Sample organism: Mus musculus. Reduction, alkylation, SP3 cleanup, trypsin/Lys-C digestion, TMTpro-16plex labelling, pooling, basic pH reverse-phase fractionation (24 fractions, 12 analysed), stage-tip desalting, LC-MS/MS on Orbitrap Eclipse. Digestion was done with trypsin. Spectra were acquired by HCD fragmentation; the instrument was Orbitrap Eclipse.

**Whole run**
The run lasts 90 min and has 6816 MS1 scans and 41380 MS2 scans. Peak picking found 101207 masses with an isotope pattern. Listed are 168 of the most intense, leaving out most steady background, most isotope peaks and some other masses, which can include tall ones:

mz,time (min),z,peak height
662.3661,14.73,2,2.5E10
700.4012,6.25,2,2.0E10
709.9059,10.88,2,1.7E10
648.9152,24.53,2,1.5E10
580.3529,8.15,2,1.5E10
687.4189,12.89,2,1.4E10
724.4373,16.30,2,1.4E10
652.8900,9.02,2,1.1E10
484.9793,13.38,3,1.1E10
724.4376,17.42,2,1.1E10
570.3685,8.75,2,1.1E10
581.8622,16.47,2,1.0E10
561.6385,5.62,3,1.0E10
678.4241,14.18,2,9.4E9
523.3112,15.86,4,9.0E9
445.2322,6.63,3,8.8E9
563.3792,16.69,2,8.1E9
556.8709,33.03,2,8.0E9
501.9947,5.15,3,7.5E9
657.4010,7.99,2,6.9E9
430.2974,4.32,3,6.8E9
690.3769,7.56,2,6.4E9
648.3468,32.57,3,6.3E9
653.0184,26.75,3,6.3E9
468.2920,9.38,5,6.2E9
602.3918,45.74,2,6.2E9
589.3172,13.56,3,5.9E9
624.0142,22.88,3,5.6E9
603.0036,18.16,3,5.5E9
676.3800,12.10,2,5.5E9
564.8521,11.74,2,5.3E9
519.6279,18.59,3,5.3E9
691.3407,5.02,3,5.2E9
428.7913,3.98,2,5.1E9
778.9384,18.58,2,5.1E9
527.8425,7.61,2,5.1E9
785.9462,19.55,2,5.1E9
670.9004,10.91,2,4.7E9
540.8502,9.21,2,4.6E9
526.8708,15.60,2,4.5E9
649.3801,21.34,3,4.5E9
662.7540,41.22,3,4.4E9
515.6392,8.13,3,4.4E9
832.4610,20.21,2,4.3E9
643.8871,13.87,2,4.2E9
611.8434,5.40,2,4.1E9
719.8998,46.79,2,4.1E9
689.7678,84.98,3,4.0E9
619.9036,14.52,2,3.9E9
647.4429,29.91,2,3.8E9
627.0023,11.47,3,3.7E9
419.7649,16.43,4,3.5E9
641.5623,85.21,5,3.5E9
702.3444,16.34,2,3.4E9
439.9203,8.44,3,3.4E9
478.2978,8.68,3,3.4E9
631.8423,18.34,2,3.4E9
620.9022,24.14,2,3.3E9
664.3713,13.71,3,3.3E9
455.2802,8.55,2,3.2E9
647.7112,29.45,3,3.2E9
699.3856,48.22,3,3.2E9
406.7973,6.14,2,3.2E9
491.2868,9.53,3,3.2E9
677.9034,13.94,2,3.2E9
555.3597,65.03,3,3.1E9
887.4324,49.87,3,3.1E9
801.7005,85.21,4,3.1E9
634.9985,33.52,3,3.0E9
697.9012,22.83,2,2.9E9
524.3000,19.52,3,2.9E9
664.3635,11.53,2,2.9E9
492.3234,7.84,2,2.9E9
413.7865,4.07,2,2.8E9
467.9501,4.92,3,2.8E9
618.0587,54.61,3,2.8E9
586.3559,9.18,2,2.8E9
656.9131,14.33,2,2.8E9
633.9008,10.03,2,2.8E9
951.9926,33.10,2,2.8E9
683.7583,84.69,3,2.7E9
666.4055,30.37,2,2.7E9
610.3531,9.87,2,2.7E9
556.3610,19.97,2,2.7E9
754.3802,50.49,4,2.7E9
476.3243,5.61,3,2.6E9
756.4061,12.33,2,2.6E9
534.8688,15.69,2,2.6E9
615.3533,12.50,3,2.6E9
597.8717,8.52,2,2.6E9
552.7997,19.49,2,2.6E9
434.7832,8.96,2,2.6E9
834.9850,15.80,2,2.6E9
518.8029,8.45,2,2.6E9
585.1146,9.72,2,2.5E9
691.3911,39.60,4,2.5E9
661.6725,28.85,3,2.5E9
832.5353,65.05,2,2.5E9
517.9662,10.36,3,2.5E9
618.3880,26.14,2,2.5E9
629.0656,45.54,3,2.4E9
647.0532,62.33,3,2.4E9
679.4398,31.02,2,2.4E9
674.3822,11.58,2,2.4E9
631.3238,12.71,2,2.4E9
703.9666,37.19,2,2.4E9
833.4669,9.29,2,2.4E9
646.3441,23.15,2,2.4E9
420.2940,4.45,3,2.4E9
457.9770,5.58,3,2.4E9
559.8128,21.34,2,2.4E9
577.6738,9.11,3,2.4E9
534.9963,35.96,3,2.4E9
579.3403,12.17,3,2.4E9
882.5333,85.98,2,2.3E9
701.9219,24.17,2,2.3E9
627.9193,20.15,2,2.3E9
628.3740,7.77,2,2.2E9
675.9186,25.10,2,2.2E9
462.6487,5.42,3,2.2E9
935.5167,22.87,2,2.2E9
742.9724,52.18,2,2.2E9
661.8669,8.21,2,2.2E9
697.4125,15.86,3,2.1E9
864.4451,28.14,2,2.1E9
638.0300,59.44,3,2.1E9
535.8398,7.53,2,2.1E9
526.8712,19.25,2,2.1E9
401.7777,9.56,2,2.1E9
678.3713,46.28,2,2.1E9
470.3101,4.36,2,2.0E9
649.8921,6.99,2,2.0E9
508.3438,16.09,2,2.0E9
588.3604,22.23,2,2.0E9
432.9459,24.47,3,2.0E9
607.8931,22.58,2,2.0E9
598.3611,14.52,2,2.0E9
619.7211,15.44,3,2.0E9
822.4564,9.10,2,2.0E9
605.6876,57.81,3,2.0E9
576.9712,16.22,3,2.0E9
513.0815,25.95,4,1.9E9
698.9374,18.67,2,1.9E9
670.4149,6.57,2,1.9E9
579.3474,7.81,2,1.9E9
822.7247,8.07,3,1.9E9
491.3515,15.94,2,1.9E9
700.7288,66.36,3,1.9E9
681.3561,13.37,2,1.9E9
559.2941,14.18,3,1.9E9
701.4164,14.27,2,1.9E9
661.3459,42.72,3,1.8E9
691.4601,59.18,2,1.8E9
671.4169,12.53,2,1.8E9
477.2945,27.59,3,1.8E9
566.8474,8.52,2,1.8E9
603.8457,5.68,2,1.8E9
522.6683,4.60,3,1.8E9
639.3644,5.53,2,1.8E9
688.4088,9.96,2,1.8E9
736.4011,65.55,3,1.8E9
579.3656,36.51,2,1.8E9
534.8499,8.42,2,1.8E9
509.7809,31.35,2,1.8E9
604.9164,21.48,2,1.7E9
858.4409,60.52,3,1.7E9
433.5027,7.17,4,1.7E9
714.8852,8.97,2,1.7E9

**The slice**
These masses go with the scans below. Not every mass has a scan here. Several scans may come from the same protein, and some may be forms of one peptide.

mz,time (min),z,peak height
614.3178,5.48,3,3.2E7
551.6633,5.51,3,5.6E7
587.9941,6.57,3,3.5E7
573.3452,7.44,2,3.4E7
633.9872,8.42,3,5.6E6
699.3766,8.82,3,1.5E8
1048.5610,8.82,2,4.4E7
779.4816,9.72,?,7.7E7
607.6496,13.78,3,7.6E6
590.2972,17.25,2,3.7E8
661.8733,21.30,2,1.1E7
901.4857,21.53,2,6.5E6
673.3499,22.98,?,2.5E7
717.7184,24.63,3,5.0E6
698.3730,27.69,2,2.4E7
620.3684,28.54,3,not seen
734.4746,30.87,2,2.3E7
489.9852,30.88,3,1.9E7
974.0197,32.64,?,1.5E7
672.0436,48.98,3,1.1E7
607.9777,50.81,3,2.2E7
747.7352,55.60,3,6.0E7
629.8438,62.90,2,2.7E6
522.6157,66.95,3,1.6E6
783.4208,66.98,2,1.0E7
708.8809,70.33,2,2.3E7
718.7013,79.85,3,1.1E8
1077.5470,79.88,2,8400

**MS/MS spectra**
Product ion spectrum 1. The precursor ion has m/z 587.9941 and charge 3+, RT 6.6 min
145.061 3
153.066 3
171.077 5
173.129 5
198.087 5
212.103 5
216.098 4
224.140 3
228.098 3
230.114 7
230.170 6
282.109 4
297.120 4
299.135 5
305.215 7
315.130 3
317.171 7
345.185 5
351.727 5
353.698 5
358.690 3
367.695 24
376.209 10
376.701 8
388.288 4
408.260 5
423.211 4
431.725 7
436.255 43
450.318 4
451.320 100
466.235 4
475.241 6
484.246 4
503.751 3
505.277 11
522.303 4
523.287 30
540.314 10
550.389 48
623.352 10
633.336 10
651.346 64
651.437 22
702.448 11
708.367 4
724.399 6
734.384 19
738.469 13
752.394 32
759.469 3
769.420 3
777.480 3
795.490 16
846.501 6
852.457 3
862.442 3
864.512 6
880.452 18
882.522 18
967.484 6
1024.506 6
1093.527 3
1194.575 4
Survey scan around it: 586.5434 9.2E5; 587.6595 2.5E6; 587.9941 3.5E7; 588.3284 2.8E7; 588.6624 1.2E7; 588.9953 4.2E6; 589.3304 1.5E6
Shortlist:
1) [TMTpro]-MSQTQSGSTVK[TMTpro], probability 99%
Protein: Protease 1 (P15636, Achromobacter lyticus), a common contaminant
Fragment assignments:
mz,ion
145.061,internal SG
198.087,internal SQ-H2O
212.103,internal QT-H2O
216.098,internal SQ
230.114,internal QT
305.215,whole tag
408.260,a1
436.255,b1
451.320,y1
505.277,b2-H2O
523.287,b2
550.389,y2
623.352,a3
633.336,b3-H2O
651.346,b3
651.437,y3
724.399,a4
734.384,b4-H2O
738.469,y4
752.394,b4
777.480,y5-H2O
795.490,y5
852.457,a5
862.442,b5-H2O
864.512,y6-H2O
880.452,b5
882.522,y6
967.484,b6
1024.506,b7
1093.527,b8-H2O
1194.575,b9-H2O

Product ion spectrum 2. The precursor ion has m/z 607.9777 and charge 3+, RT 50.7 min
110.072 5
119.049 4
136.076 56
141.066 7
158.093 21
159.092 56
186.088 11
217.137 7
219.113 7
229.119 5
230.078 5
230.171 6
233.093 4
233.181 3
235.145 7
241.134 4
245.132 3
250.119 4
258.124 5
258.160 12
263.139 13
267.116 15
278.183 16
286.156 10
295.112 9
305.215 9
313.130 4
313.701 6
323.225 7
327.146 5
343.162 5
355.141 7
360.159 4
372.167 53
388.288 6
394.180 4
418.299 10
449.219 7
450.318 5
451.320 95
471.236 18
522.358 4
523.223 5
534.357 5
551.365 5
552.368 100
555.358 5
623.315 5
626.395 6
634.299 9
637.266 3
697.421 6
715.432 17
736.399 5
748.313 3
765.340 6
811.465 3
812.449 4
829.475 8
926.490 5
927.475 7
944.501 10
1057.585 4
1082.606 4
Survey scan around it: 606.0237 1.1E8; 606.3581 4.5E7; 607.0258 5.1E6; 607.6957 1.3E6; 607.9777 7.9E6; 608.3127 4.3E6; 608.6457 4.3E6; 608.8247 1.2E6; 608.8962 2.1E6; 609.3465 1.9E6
Shortlist:
1) NAWVYMLDNYTK[TMTpro], probability 99%
Protein: Methylsterol monooxygenase 1 (Msmo1, Q9CRA4)
Fragment assignments:
mz,ion
136.076,imm Y
158.093,a2
159.092,imm W
186.088,b2
217.137,internal ML-CO
229.119,internal LD
230.078,internal DN
235.145,internal VY-CO
245.132,internal ML
258.124,internal AW
258.160,internal WV-CO
263.139,internal VY
267.116,internal YM-CO
286.156,internal WV
295.112,internal YM
305.215,whole tag
343.162,internal LDN
355.141,b3-NH3
360.159,internal MLD
372.167,b3
394.180,internal VYM
449.219,internal WVY
451.320,y1
471.236,b4
523.223,internal YMLD
534.357,y2-H2O
552.368,y2
634.299,b5
697.421,y3-H2O
715.432,y3
748.313,b6-NH3
765.340,b6
811.465,y4-H2O
812.449,y4-NH3
829.475,y4
926.490,y5-H2O
927.475,y5-NH3
944.501,y5
1057.585,y6

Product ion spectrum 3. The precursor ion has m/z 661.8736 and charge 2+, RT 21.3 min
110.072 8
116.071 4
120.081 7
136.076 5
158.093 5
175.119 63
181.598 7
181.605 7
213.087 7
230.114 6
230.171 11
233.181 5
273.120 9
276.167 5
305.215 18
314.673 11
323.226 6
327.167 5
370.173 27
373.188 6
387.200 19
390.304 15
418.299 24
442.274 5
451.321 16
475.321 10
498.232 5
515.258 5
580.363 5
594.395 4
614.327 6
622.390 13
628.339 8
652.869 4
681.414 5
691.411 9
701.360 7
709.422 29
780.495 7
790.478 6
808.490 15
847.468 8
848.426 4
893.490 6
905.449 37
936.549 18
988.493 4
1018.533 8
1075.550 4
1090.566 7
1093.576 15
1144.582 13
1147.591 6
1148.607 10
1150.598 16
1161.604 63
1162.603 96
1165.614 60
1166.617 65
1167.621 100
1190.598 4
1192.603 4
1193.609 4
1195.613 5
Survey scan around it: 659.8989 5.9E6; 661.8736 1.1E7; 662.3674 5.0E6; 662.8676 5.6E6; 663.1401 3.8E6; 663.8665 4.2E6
Shortlist:
1) [TMTpro]-IGFSVQPDR, probability 99%
Protein: E3 ubiquitin-protein ligase UBR5 (Ubr5, Q80TP3)
Fragment assignments:
mz,ion
120.081,imm F
158.093,y1-NH3
175.119,y1
273.120,y2-NH3
305.215,whole tag
370.173,y3-NH3
387.200,y3
390.304,a1
418.299,b1
475.321,b2
498.232,y4-NH3
515.258,y4
594.395,a3
614.327,y5
622.390,b3
652.869,prec-H2O++
691.411,b4-H2O
701.360,y6
709.422,b4
780.495,a5
790.478,b5-H2O
808.490,b5
848.426,y7
905.449,y8
936.549,b6

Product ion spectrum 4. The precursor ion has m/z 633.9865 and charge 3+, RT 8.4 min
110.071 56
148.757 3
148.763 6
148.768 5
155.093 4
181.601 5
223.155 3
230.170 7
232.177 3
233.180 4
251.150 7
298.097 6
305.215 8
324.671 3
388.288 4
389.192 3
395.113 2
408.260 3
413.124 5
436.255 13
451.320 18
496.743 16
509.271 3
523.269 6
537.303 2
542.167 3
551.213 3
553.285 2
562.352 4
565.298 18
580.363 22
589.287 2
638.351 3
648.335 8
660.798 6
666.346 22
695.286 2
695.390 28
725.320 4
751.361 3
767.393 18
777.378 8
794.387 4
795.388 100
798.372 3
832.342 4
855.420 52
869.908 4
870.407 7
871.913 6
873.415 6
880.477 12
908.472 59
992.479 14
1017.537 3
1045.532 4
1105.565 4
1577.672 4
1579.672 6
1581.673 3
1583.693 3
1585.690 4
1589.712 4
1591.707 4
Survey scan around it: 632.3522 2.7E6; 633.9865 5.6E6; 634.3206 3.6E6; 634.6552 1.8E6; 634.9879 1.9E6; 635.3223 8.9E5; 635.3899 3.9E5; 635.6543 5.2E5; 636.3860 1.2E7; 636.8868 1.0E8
Shortlist:
1) [TMTpro]-METELHC[Carbamidomethyl]DEK[TMTpro], probability 99%
Protein: Serine hydrolase RBBP9 (Rbbp9, O88851)
Fragment assignments:
mz,ion
110.071,imm H
223.155,internal LH-CO
251.150,internal LH
298.097,internal HC[Carbamidomethyl]
305.215,whole tag
408.260,a1
413.124,internal HC[Carbamidomethyl]D
436.255,b1
451.320,y1
496.743,y5++
523.269,b6++
537.303,a2
542.167,internal HC[Carbamidomethyl]DE
553.285,y6++
562.352,y2-H2O
565.298,b2
580.363,y2
638.351,a3
648.335,b3-H2O
660.798,b8++
666.346,b3
695.390,y3
725.320,b9++
767.393,a4
777.378,b4-H2O
795.388,b4
855.420,y4
880.477,a5
908.472,b5
992.479,y5
1017.537,a6
1045.532,b6
1105.565,y6

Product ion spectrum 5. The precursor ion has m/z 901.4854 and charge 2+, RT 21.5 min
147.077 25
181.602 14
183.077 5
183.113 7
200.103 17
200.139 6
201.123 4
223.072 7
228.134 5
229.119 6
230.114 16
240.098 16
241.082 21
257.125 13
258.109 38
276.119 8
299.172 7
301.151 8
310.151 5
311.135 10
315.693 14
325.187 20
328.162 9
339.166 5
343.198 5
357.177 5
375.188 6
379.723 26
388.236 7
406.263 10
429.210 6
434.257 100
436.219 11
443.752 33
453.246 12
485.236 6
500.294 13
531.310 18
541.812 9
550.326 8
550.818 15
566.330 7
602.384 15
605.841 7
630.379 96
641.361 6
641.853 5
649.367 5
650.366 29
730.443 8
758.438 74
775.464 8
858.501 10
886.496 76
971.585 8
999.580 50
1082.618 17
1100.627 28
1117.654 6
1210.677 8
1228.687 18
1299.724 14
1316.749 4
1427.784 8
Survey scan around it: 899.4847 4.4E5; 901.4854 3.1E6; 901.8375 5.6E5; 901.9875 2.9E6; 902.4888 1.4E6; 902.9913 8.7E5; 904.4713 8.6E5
Shortlist:
1) [TMTpro]-EPVQQLTQAQVEQ, probability 99%
Protein: Spermidine synthase (Srm, Q64674)
Fragment assignments:
mz,ion
147.077,y1
200.103,internal QA
200.139,internal VQ-CO
201.123,internal VE-CO
228.134,internal VQ
229.119,internal VE
230.114,internal TQ
257.125,internal QQ
258.109,y2-H2O
276.119,y2
299.172,internal AQV
301.151,internal TQA
325.187,internal PVQ
328.162,internal QAQ
343.198,internal QLT
357.177,y3-H2O
375.188,y3
406.263,a1
429.210,internal TQAQ
434.257,b1
453.246,internal PVQQ
485.236,y4-H2O
531.310,b2
566.330,internal PVQQL
602.384,a3
630.379,b3
730.443,a4
758.438,b4
858.501,a5
886.496,b5
971.585,a6
999.580,b6
1082.618,b7-H2O
1100.627,b7
1210.677,b8-H2O
1228.687,b8
1299.724,b9
1427.784,b10

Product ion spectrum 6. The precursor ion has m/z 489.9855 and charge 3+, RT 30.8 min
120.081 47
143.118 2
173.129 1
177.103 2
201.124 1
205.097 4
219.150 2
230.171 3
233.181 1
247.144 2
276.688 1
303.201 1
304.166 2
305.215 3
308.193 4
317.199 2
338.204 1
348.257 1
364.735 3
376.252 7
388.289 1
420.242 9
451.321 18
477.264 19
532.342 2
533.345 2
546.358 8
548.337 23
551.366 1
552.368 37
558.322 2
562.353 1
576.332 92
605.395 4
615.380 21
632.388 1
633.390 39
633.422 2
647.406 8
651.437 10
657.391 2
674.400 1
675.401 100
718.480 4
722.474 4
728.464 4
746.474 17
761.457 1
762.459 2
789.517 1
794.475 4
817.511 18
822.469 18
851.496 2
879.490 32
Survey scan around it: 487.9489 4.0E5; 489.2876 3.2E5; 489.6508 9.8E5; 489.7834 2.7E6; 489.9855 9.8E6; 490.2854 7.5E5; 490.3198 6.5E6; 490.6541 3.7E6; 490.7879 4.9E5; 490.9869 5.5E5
Shortlist:
1) [TMTpro]-ALGSLAVTK[TMTpro], probability 99%
Protein: Transgelin (Tagln, P37804)
Fragment assignments:
mz,ion
276.688,y2++
305.215,whole tag
348.257,a1
376.252,b1
451.321,y1
546.358,b3
552.368,y2
605.395,a4
615.380,b4-H2O
633.390,b4
633.422,y3-H2O
651.437,y3
718.480,a5
722.474,y4
728.464,b5-H2O
746.474,b5
789.517,a6
817.511,b6

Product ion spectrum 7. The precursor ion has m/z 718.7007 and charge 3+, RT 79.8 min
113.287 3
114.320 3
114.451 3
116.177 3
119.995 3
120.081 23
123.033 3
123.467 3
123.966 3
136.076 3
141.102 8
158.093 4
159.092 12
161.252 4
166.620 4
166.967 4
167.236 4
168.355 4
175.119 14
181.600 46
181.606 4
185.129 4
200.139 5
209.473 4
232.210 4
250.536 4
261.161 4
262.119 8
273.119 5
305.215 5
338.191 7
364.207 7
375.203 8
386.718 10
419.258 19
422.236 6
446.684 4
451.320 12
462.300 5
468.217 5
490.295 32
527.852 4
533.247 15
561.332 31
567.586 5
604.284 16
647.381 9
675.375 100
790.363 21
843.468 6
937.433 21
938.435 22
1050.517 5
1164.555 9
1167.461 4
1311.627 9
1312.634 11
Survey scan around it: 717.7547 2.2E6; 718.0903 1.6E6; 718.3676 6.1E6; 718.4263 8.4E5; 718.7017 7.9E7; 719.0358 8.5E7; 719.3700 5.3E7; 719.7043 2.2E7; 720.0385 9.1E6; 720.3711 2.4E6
Shortlist:
1) [TMTpro]-NAANPAFNLFWAGWDR, probability 99%
Protein: Protease 1 (P15636, Achromobacter lyticus), a common contaminant
Fragment assignments:
mz,ion
120.081,imm F
158.093,y1-NH3
159.092,imm W
175.119,y1
261.161,internal LF
262.119,internal FN
273.119,y2-NH3
305.215,whole tag
375.203,internal FNL
419.258,b1
462.300,a2
490.295,b2
533.247,y4
561.332,b3
604.284,y5
647.381,a4
675.375,b4
790.363,y6
843.468,b6
937.433,y7
938.435,y7 isotope
1050.517,y8
1164.555,y9
1311.627,y10
1312.634,y10 isotope

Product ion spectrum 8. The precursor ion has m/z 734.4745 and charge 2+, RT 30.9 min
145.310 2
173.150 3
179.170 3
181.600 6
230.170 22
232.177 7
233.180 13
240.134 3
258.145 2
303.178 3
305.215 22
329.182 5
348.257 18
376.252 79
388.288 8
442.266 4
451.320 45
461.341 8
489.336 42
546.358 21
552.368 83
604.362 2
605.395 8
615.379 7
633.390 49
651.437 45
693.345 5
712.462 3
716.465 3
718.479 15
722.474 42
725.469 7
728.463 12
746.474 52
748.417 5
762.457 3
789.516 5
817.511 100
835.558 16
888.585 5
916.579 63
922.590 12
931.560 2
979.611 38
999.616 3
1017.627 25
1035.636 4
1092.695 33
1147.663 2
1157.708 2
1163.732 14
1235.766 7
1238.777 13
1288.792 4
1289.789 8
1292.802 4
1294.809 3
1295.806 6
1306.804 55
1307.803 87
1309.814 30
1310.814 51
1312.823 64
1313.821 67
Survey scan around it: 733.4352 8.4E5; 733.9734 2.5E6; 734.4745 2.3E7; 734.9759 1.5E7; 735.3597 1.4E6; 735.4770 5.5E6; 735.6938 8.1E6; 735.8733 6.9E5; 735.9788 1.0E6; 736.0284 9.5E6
The same neutral mass as scan 6, in a different charge state and at about the same time. Shared peaks include scan 6's b3, b4, b5, b6, y1, y2, y3 and y4.
Shortlist:
1) [TMTpro]-ALGSLAVTK[TMTpro], probability 99%
Protein: Transgelin (Tagln, P37804)
Fragment assignments:
mz,ion
240.134,internal LGS-H2O
258.145,internal LGS
305.215,whole tag
329.182,internal GSLA
348.257,a1
376.252,b1
451.320,y1
461.341,a2
489.336,b2
546.358,b3
552.368,y2
605.395,a4
615.379,b4-H2O
633.390,b4
651.437,y3
718.479,a5
722.474,y4
725.469,prec-H2O++
728.463,b5-H2O
746.474,b5
789.516,a6
817.511,b6
835.558,y5
888.585,a7
916.579,b7
922.590,y6
979.611,y7
999.616,b8-H2O
1017.627,b8
1092.695,y8

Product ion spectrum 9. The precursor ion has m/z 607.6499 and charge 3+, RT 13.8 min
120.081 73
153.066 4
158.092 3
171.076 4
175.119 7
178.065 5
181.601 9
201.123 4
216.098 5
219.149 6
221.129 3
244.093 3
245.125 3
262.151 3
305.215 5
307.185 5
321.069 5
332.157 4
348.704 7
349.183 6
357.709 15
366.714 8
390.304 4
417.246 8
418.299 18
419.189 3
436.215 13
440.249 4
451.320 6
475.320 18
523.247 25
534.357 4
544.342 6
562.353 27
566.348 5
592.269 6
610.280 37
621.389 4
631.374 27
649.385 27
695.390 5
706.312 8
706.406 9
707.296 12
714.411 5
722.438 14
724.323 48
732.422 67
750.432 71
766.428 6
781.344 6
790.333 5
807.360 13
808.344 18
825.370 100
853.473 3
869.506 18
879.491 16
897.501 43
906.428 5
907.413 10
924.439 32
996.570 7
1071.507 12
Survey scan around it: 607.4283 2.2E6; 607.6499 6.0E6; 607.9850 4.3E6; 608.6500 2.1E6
Shortlist:
1) [TMTpro]-LGSSTFVTNSSSSSR, probability 99%
Protein: PCNA-associated factor (Pclaf, Q9CQX4)
Fragment assignments:
mz,ion
120.081,imm F
158.092,y1-NH3
175.119,y1
201.123,internal VT
216.098,internal TN
245.125,y2-NH3
262.151,y2
305.215,whole tag
332.157,y3-NH3
349.183,y3
390.304,a1
418.299,b1
419.189,y4-NH3
436.215,y4
475.320,b2
523.247,y5
534.357,a3
544.342,b3-H2O
562.353,b3
592.269,y6-H2O
610.280,y6
621.389,a4
631.374,b4-H2O
649.385,b4
706.312,y7-H2O
707.296,y7-NH3
722.438,a5
724.323,y7
732.422,b5-H2O
750.432,b5
807.360,y8-H2O
808.344,y8-NH3
825.370,y8
869.506,a6
879.491,b6-H2O
897.501,b6
906.428,y9-H2O
907.413,y9-NH3
924.439,y9
996.570,b7
1071.507,y10

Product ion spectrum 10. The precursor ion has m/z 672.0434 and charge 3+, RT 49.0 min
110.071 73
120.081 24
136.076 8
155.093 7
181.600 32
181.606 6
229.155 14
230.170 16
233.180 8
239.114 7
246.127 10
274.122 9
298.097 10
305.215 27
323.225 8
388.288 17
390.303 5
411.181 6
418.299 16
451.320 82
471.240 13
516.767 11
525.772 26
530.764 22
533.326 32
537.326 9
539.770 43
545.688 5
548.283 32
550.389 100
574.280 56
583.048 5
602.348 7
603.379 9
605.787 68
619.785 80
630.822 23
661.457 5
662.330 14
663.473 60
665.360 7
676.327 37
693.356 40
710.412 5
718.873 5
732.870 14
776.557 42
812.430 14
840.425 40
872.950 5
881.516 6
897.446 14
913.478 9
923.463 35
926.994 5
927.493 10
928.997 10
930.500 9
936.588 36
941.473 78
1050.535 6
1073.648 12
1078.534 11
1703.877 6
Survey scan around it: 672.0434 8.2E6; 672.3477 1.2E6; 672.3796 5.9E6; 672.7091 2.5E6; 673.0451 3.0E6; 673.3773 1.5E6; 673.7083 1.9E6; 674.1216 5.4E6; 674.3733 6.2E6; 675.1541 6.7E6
Shortlist:
1) [TMTpro]-LDC[Carbamidomethyl]FTHC[Carbamidomethyl]LIVK[TMTpro], probability 99%
Protein: E3 ubiquitin-protein ligase UBR5 (Ubr5, Q80TP3)
Fragment assignments:
mz,ion
110.071,imm H
120.081,imm F
239.114,internal TH
246.127,internal C[Carbamidomethyl]L-CO
274.122,internal C[Carbamidomethyl]L
298.097,internal HC[Carbamidomethyl]
305.215,whole tag
390.303,a1
411.181,internal HC[Carbamidomethyl]L
418.299,b1
451.320,y1
530.764,b6-H2O++
533.326,b2
537.326,y6++
539.770,b6++
550.389,y2
619.785,b7++
663.473,y3
665.360,a3
676.327,b8++
693.356,b3
732.870,b9++
776.557,y4
812.430,a4
840.425,b4
913.478,a5
923.463,b5-H2O
936.588,y5
941.473,b5
1050.535,a6
1073.648,y6
1078.534,b6

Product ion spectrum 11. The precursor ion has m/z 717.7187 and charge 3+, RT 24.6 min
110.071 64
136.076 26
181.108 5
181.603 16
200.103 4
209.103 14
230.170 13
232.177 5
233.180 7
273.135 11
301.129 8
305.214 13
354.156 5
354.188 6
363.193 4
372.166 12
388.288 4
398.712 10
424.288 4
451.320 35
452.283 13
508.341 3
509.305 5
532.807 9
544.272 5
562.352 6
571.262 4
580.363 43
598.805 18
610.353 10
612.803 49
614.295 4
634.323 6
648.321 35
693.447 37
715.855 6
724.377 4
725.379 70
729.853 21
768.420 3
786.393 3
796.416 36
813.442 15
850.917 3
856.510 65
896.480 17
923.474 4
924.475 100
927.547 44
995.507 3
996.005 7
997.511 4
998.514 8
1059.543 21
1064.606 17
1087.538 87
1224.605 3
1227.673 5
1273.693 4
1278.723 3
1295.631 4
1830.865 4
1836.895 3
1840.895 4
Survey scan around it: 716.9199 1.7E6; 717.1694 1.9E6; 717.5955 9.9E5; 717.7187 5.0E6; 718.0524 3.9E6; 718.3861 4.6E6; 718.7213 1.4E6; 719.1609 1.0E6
Shortlist:
1) [TMTpro]-FGTDAQYHAYIEK[TMTpro], probability 99%
Protein: Methylsterol monooxygenase 1 (Msmo1, Q9CRA4)
Fragment assignments:
mz,ion
110.071,imm H
136.076,imm Y
181.108,internal HA-CO
200.103,internal AQ
209.103,internal HA
273.135,internal YH-CO
301.129,internal YH
305.214,whole tag
372.166,internal YHA
424.288,a1
451.320,y1
452.283,b1
509.305,b2
532.807,y6++
562.352,y2-H2O
580.363,y2
610.353,b3
612.803,b8++
648.321,b9++
693.447,y3
725.379,b4
729.853,b10++
768.420,a5
786.393,b11++
796.416,b5
850.917,b12++
856.510,y4
896.480,a6
924.475,b6
927.547,y5
1059.543,a7
1064.606,y6
1087.538,b7
1224.605,b8
1227.673,y7
1295.631,b9

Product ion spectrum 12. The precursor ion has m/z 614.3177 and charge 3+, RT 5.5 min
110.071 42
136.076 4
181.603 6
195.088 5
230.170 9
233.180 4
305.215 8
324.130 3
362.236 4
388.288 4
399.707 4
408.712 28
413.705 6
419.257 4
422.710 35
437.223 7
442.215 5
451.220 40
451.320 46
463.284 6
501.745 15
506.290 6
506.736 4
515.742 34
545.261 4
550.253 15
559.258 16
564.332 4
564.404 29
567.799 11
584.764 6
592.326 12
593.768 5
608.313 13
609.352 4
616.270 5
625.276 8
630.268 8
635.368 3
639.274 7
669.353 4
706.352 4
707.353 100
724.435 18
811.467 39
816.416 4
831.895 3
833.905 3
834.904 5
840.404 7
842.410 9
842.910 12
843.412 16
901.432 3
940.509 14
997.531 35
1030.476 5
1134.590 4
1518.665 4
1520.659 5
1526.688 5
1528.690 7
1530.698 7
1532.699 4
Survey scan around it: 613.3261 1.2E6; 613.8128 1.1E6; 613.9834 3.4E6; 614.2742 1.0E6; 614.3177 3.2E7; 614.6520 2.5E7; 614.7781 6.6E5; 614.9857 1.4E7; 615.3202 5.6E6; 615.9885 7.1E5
Shortlist:
1) [TMTpro]-SDGFGDFSC[Carbamidomethyl]LK[TMTpro], probability 90%
Protein: Transcriptional repressor NF-X1 (Nfx1, B1AY10)
Fragment assignments:
mz,ion
305.215,whole tag
451.320,y1
564.404,y2
608.313,prec-H2O+++
724.435,y3
811.467,y4
1030.476,b7

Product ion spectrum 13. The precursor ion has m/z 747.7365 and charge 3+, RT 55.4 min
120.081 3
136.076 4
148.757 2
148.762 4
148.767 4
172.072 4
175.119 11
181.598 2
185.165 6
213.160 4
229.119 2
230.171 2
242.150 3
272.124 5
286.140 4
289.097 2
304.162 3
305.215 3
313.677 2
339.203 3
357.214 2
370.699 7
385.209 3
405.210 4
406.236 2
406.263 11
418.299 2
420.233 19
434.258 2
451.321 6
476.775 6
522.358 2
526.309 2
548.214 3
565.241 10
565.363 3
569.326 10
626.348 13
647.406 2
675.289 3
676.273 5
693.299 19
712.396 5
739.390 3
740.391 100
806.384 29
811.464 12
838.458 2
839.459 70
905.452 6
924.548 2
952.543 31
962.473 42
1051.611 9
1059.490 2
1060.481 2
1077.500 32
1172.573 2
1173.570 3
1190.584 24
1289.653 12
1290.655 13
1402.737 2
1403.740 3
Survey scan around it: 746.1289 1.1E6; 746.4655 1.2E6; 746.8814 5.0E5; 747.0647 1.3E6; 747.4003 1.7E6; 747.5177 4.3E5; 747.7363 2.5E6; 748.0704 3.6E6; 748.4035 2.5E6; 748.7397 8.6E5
Shortlist:
1) [TMTpro]-TYGNVLVLDGVIQC[Carbamidomethyl]TER, probability 99%
Protein: Spermidine synthase (Srm, Q64674)
Fragment assignments:
mz,ion
136.076,imm Y
172.072,internal GN
175.119,y1
185.165,internal VL-CO
213.160,internal VL
229.119,internal LD
242.150,internal IQ
272.124,internal DGV
286.140,internal LDG
289.097,internal QC[Carbamidomethyl]
304.162,y2
305.215,whole tag
385.209,internal VLDG
405.210,y3
406.263,b1
548.214,y4-NH3
565.241,y4
569.326,b2
626.348,b3
675.289,y5-H2O
676.273,y5-NH3
693.299,y5
712.396,a4
740.391,b4
806.384,y6
811.464,a5
839.459,b5
905.452,y7
924.548,a6
952.543,b6
962.473,y8
1051.611,b7
1059.490,y9-H2O
1060.481,y9-NH3
1077.500,y9
1172.573,y10-H2O
1173.570,y10-H2O isotope
1190.584,y10
1289.653,y11
1290.655,y11 isotope
1402.737,y12
1403.740,y12 isotope

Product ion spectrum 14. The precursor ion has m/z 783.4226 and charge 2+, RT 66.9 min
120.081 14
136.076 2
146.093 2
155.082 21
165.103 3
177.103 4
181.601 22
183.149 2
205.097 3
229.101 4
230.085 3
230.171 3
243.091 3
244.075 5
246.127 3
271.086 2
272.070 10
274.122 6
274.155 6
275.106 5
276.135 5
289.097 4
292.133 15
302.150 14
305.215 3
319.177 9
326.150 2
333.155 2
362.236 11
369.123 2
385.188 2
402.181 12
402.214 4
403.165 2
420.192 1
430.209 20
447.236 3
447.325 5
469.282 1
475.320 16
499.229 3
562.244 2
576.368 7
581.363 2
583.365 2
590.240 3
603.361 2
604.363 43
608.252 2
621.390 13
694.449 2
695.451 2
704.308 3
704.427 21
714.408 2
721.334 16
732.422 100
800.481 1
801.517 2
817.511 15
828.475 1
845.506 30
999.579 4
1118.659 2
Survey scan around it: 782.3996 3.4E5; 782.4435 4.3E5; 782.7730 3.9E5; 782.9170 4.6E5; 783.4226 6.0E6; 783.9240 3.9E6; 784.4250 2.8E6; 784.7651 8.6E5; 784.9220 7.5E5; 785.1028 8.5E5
Shortlist:
1) [TMTpro]-GLEQIPGFQC[Carbamidomethyl]L, probability 99%
Protein: Serine hydrolase RBBP9 (Rbbp9, O88851)
Fragment assignments:
mz,ion
120.081,imm F
155.082,internal PG
177.103,internal GF-CO
205.097,internal GF
274.122,y2-H2O
276.135,internal FQ
289.097,internal QC[Carbamidomethyl]
292.133,y2
302.150,internal PGF
305.215,whole tag
333.155,internal GFQ
362.236,b1
402.181,y3-H2O
403.165,y3-NH3
420.192,y3
430.209,internal PGFQ
447.325,a2
475.320,b2
576.368,a3
590.240,internal PGFQC[Carbamidomethyl]
604.363,b3
704.308,y6-NH3
704.427,a4
714.408,b4-H2O
721.334,y6
732.422,b4
817.511,a5
828.475,b5-NH3
845.506,b5
999.579,b7

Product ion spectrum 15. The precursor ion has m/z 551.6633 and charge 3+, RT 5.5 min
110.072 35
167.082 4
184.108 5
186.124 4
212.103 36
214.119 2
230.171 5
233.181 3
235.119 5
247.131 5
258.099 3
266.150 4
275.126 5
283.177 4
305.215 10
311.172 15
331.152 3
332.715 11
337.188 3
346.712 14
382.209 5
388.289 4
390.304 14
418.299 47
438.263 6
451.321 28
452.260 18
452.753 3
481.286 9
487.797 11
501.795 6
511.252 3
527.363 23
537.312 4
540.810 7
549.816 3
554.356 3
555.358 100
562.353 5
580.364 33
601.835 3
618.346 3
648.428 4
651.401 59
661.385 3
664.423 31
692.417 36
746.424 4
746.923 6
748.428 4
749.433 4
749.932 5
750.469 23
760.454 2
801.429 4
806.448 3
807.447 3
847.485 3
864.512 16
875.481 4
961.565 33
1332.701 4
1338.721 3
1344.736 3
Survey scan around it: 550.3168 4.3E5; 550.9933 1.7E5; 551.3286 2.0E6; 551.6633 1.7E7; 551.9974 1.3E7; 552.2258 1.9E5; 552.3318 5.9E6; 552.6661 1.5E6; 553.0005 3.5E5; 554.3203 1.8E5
Shortlist:
1) [TMTpro]-IHHPNVAEK[TMTpro], probability 99%
Protein: Protease 1 (P15636, Achromobacter lyticus), a common contaminant
Fragment assignments:
mz,ion
110.072,imm H
184.108,internal PN-CO
186.124,internal NV-CO
212.103,internal PN
214.119,internal NV
235.119,internal HP
247.131,internal HH-CO
275.126,internal HH
305.215,whole tag
311.172,internal PNV
346.712,b3++
382.209,internal PNVA
390.304,a1
418.299,b1
451.321,y1
452.260,b5++
481.286,y6++
501.795,b6++
511.252,internal PNVAE
527.363,a2
537.312,b7++
540.810,y7-H2O++
549.816,y7++
555.358,b2
562.353,y2-H2O
580.364,y2
601.835,b8++
618.346,y8++
651.401,y3
664.423,a3
692.417,b3
750.469,y4
847.485,y5-NH3
864.512,y5
961.565,y6

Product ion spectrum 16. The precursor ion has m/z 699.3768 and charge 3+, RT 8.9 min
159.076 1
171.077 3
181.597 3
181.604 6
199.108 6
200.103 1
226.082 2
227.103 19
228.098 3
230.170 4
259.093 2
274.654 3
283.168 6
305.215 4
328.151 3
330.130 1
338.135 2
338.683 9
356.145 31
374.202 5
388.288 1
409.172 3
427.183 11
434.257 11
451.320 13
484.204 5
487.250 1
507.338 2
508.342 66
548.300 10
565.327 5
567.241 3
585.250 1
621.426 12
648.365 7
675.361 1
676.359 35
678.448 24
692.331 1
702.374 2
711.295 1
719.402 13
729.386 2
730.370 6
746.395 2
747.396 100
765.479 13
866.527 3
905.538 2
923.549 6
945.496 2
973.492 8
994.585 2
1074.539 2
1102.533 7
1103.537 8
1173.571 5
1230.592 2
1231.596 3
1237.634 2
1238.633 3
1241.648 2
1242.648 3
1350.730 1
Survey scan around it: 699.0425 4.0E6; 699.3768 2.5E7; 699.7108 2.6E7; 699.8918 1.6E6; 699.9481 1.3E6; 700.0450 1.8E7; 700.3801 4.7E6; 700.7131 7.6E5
Shortlist:
1) [TMTpro]-ENQAPEEAGTSGLGK[TMTpro], probability 99%
Protein: PCNA-associated factor (Pclaf, Q9CQX4)
Fragment assignments:
mz,ion
159.076,internal GT
199.108,internal PE-CO
200.103,internal QA
227.103,internal PE
259.093,internal EE
305.215,whole tag
330.130,internal EEA
338.135,internal PEE-H2O
356.145,internal PEE
427.183,internal APEE
434.257,b1
451.320,y1
484.204,internal PEEAG
508.342,y2
548.300,b2
585.250,internal PEEAGT
621.426,y3
648.365,a3
675.361,y11++
676.359,b3
678.448,y4
702.374,y12-NH3++
719.402,a4
729.386,b4-H2O
730.370,b4-NH3
747.396,b4
765.479,y5
866.527,y6
905.538,y7-H2O
923.549,y7
945.496,a6
973.492,b6
994.585,y8
1074.539,a7
1102.533,b7
1103.537,b7 isotope
1173.571,b8
1230.592,b9
1231.596,b9 isotope

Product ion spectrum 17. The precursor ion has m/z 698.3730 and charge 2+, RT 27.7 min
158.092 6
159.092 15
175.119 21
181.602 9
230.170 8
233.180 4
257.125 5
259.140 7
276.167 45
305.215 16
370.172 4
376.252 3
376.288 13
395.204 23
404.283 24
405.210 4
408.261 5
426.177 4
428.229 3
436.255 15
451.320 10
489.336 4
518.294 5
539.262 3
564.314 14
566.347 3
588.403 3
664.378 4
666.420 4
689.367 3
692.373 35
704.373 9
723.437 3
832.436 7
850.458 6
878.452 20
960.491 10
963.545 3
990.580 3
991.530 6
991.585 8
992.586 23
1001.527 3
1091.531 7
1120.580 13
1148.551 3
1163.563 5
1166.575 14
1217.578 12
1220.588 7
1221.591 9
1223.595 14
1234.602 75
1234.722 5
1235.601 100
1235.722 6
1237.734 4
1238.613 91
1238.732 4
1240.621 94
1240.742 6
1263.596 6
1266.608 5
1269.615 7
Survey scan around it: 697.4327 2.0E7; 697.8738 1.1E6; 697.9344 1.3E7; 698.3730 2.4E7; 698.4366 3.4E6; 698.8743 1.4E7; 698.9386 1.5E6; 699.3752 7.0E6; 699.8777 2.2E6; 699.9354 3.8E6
Shortlist:
1) [TMTpro]-MQQWLETR, probability 99%
Protein: Acylphosphatase-1 (Acyp1, P56376)
Fragment assignments:
mz,ion
158.092,y1-NH3
159.092,imm W
175.119,y1
259.140,y2-NH3
276.167,y2
305.215,whole tag
405.210,y3
408.261,a1
428.229,internal QWL
436.255,b1
518.294,y4
564.314,b2
664.378,a3
689.367,prec-H2O++
692.373,b3
704.373,y5
832.436,y6
850.458,a4
878.452,b4
960.491,y7
963.545,a5
991.530,b5
1120.580,b6

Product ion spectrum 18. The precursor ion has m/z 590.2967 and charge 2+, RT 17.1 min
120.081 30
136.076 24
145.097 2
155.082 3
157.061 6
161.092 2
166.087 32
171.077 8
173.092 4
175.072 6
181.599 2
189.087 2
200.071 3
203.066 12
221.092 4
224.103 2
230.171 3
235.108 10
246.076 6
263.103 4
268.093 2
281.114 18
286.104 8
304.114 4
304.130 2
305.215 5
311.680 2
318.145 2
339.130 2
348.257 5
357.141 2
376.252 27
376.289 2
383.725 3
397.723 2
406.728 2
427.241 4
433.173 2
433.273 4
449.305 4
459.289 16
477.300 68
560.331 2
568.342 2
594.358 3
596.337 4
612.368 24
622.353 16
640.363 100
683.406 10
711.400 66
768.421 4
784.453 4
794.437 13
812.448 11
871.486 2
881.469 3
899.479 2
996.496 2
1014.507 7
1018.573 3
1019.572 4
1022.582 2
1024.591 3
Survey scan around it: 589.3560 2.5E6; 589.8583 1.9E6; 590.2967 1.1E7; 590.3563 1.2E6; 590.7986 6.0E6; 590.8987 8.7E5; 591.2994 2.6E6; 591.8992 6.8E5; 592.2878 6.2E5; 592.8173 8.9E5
Shortlist:
1) [TMTpro]-ATYATSDF, probability 99%
Protein: Protease 1 (P15636, Achromobacter lyticus), a common contaminant
Fragment assignments:
mz,ion
120.081,imm F
136.076,imm Y
145.097,internal AT-CO
155.082,internal AT-H2O
161.092,internal TS-CO
166.087,y1
171.077,internal TS-H2O
173.092,internal AT
175.072,internal SD-CO
189.087,internal TS
203.066,internal SD
235.108,internal YA
263.103,y2-H2O
281.114,y2
286.104,internal TSD-H2O
304.114,internal TSD
305.215,whole tag
348.257,a1
376.252,b1
449.305,a2
459.289,b2-H2O
477.300,b2
612.368,a3
622.353,b3-H2O
640.363,b3
683.406,a4
711.400,b4
784.453,a5
794.437,b5-H2O
812.448,b5
871.486,a6
881.469,b6-H2O
899.479,b6
996.496,b7-H2O
1014.507,b7

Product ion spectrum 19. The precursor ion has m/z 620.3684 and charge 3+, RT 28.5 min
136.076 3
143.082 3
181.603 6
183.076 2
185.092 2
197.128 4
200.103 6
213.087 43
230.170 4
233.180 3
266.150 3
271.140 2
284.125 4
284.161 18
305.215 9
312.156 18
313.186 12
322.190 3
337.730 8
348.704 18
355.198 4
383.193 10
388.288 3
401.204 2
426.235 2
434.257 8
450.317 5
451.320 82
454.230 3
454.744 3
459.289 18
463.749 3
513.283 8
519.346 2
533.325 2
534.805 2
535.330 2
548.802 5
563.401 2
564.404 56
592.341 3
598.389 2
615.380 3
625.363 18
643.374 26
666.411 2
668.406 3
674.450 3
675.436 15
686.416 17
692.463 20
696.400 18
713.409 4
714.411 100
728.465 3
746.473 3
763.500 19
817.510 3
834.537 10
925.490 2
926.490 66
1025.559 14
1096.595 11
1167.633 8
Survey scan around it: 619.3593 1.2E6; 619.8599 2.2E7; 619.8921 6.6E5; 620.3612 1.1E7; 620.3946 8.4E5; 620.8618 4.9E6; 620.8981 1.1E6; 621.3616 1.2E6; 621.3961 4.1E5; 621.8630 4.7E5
Shortlist:
1) [TMTpro]-PGPSAPDVAAQLK[TMTpro], probability 99%
Protein: E3 ubiquitin-protein ligase UBR5 (Ubr5, Q80TP3)
Fragment assignments:
mz,ion
143.082,internal AA
185.092,internal PS
200.103,internal AQ
213.087,internal PD
271.140,internal AAQ
284.125,internal APD
305.215,whole tag
312.156,internal PDV
313.186,internal AQL
383.193,internal APDV
451.320,y1
454.230,internal PDVAA
459.289,b2
564.404,y2
615.380,a4
625.363,b4-H2O
643.374,b4
674.450,y3-H2O
675.436,y3-NH3
686.416,a5
692.463,y3
696.400,b5-H2O
714.411,b5
746.473,y4-NH3
763.500,y4
817.510,y5-NH3
834.537,y5
926.490,b7
1025.559,b8
1096.595,b9
1167.633,b10

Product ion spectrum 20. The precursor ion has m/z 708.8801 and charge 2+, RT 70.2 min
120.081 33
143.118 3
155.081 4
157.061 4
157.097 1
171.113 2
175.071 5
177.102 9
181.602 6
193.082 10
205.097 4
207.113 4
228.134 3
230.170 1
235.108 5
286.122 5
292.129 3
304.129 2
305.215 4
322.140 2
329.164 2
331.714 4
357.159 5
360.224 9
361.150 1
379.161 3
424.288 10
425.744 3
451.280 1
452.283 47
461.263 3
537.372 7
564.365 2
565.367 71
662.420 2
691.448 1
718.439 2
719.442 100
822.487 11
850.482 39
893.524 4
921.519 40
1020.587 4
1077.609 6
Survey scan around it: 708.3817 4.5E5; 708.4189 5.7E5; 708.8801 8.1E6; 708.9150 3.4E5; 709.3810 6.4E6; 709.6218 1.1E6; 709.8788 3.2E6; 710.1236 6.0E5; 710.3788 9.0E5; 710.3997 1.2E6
Shortlist:
1) [TMTpro]-FLPGMAVGFSS, probability 99%
Protein: Spermidine synthase (Srm, Q64674)
Fragment assignments:
mz,ion
120.081,imm F
143.118,internal AV-CO
155.081,internal PG
157.097,internal VG
171.113,internal AV
175.071,y2-H2O
177.102,internal GF-CO
193.082,y2
205.097,internal GF
207.113,internal FS-CO
228.134,internal AVG
235.108,internal FS
286.122,internal PGM
292.129,internal GFS
305.215,whole tag
322.140,y3-H2O
357.159,internal PGMA
379.161,y4-H2O
424.288,a1
452.283,b1
537.372,a2
565.367,b2
662.420,b3
691.448,a4
719.442,b4
822.487,a5
850.482,b5
893.524,a6
921.519,b6
1020.587,b7
1077.609,b8

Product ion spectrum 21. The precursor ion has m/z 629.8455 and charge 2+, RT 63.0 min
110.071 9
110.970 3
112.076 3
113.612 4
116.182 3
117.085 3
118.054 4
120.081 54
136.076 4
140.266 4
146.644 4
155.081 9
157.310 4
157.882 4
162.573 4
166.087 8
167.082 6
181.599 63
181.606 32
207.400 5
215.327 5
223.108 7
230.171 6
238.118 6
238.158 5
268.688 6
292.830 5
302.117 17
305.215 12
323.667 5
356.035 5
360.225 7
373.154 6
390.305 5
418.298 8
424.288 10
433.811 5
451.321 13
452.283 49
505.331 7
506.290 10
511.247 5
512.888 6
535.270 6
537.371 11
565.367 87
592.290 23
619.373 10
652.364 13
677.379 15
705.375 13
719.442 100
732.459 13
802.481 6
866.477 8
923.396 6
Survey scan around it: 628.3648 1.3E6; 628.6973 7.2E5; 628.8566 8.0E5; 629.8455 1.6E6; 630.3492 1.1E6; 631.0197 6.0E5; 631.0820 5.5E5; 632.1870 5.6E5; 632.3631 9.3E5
Relative to scan 20, this peptide measures about 158.07 Da lighter. Recurring here: scan 20's b1, b2 and b4.
Shortlist:
1) [TMTpro]-FLPGM[Oxidation]AVGF, probability 99%
Protein: Spermidine synthase (Srm, Q64674)
Fragment assignments:
mz,ion
120.081,imm F
155.081,internal PG
166.087,y1
223.108,y2
302.117,internal PGM[Oxidation]
305.215,whole tag
373.154,internal PGM[Oxidation]A
424.288,a1
452.283,b1
537.371,a2
565.367,b2
719.442,b4
802.481,b5-CH4SO
866.477,b5

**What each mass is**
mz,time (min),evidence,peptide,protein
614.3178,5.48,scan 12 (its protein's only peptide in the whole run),[TMTpro]-SDGFGDFSC[Carbamidomethyl]LK[TMTpro],Nfx1 (rests on one peptide)
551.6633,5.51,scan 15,[TMTpro]-IHHPNVAEK[TMTpro],"Protease 1 (P15636) of Achromobacter lyticus, a contaminant"
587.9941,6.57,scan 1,[TMTpro]-MSQTQSGSTVK[TMTpro],"Protease 1 (P15636) of Achromobacter lyticus, a contaminant"
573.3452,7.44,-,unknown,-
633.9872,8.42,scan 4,[TMTpro]-METELHC[Carbamidomethyl]DEK[TMTpro],Rbbp9
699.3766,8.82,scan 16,[TMTpro]-ENQAPEEAGTSGLGK[TMTpro],Pclaf
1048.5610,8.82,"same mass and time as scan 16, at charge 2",[TMTpro]-ENQAPEEAGTSGLGK[TMTpro],Pclaf
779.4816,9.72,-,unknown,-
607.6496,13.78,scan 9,[TMTpro]-LGSSTFVTNSSSSSR,Pclaf
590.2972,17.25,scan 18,[TMTpro]-ATYATSDF,"Protease 1 (P15636) of Achromobacter lyticus, a contaminant"
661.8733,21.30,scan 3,[TMTpro]-IGFSVQPDR,Ubr5
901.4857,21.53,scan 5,[TMTpro]-EPVQQLTQAQVEQ,Srm
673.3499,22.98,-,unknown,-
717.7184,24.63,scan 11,[TMTpro]-FGTDAQYHAYIEK[TMTpro],Msmo1
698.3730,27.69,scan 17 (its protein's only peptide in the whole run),[TMTpro]-MQQWLETR,Acyp1 (rests on one peptide)
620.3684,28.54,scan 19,[TMTpro]-PGPSAPDVAAQLK[TMTpro],Ubr5
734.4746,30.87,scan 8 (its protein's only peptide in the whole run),[TMTpro]-ALGSLAVTK[TMTpro],Tagln (rests on one peptide)
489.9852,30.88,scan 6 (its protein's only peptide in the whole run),[TMTpro]-ALGSLAVTK[TMTpro],Tagln (rests on one peptide)
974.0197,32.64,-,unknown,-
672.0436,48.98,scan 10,[TMTpro]-LDC[Carbamidomethyl]FTHC[Carbamidomethyl]LIVK[TMTpro],Ubr5
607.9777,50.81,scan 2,NAWVYMLDNYTK[TMTpro],Msmo1
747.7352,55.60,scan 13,[TMTpro]-TYGNVLVLDGVIQC[Carbamidomethyl]TER,Srm
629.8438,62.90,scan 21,[TMTpro]-FLPGM[Oxidation]AVGF,Srm
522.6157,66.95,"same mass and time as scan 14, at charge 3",[TMTpro]-GLEQIPGFQC[Carbamidomethyl]L,Rbbp9
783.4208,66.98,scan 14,[TMTpro]-GLEQIPGFQC[Carbamidomethyl]L,Rbbp9
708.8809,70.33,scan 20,[TMTpro]-FLPGMAVGFSS,Srm
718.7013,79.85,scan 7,[TMTpro]-NAANPAFNLFWAGWDR,"Protease 1 (P15636) of Achromobacter lyticus, a contaminant"
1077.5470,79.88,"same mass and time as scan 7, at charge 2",[TMTpro]-NAANPAFNLFWAGWDR,"Protease 1 (P15636) of Achromobacter lyticus, a contaminant"

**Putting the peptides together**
- Scans 1, 7, 15 and 18: 4 peptides of Protease 1 (P15636, Achromobacter lyticus), a common contaminant. These scans cover residues 301-319, 326-341 and 352-360 of its 653 residues.
- Scans 2 and 11: 2 peptides of Methylsterol monooxygenase 1 (Msmo1, Q9CRA4). These scans cover residues 35-46 and 272-284 of its 293 residues.
- Scans 3, 10 and 19: 3 peptides of E3 ubiquitin-protein ligase UBR5 (Ubr5, Q80TP3). These scans cover residues 70-78, 1374-1384 and 2131-2143 of its 2792 residues.
- Scans 4 and 14: 2 peptides of Serine hydrolase RBBP9 (Rbbp9, O88851). These scans cover residues 30-40 and 59-68 of its 186 residues.
- Scans 5, 13, 20 and 21: 4 peptides of Spermidine synthase (Srm, Q64674). These scans cover residues 58-74, 136-146 and 261-273 of its 302 residues.
- Scans 9 and 16: 2 peptides of PCNA-associated factor (Pclaf, Q9CQX4). These scans cover residues 26-40 and 78-92 of its 110 residues.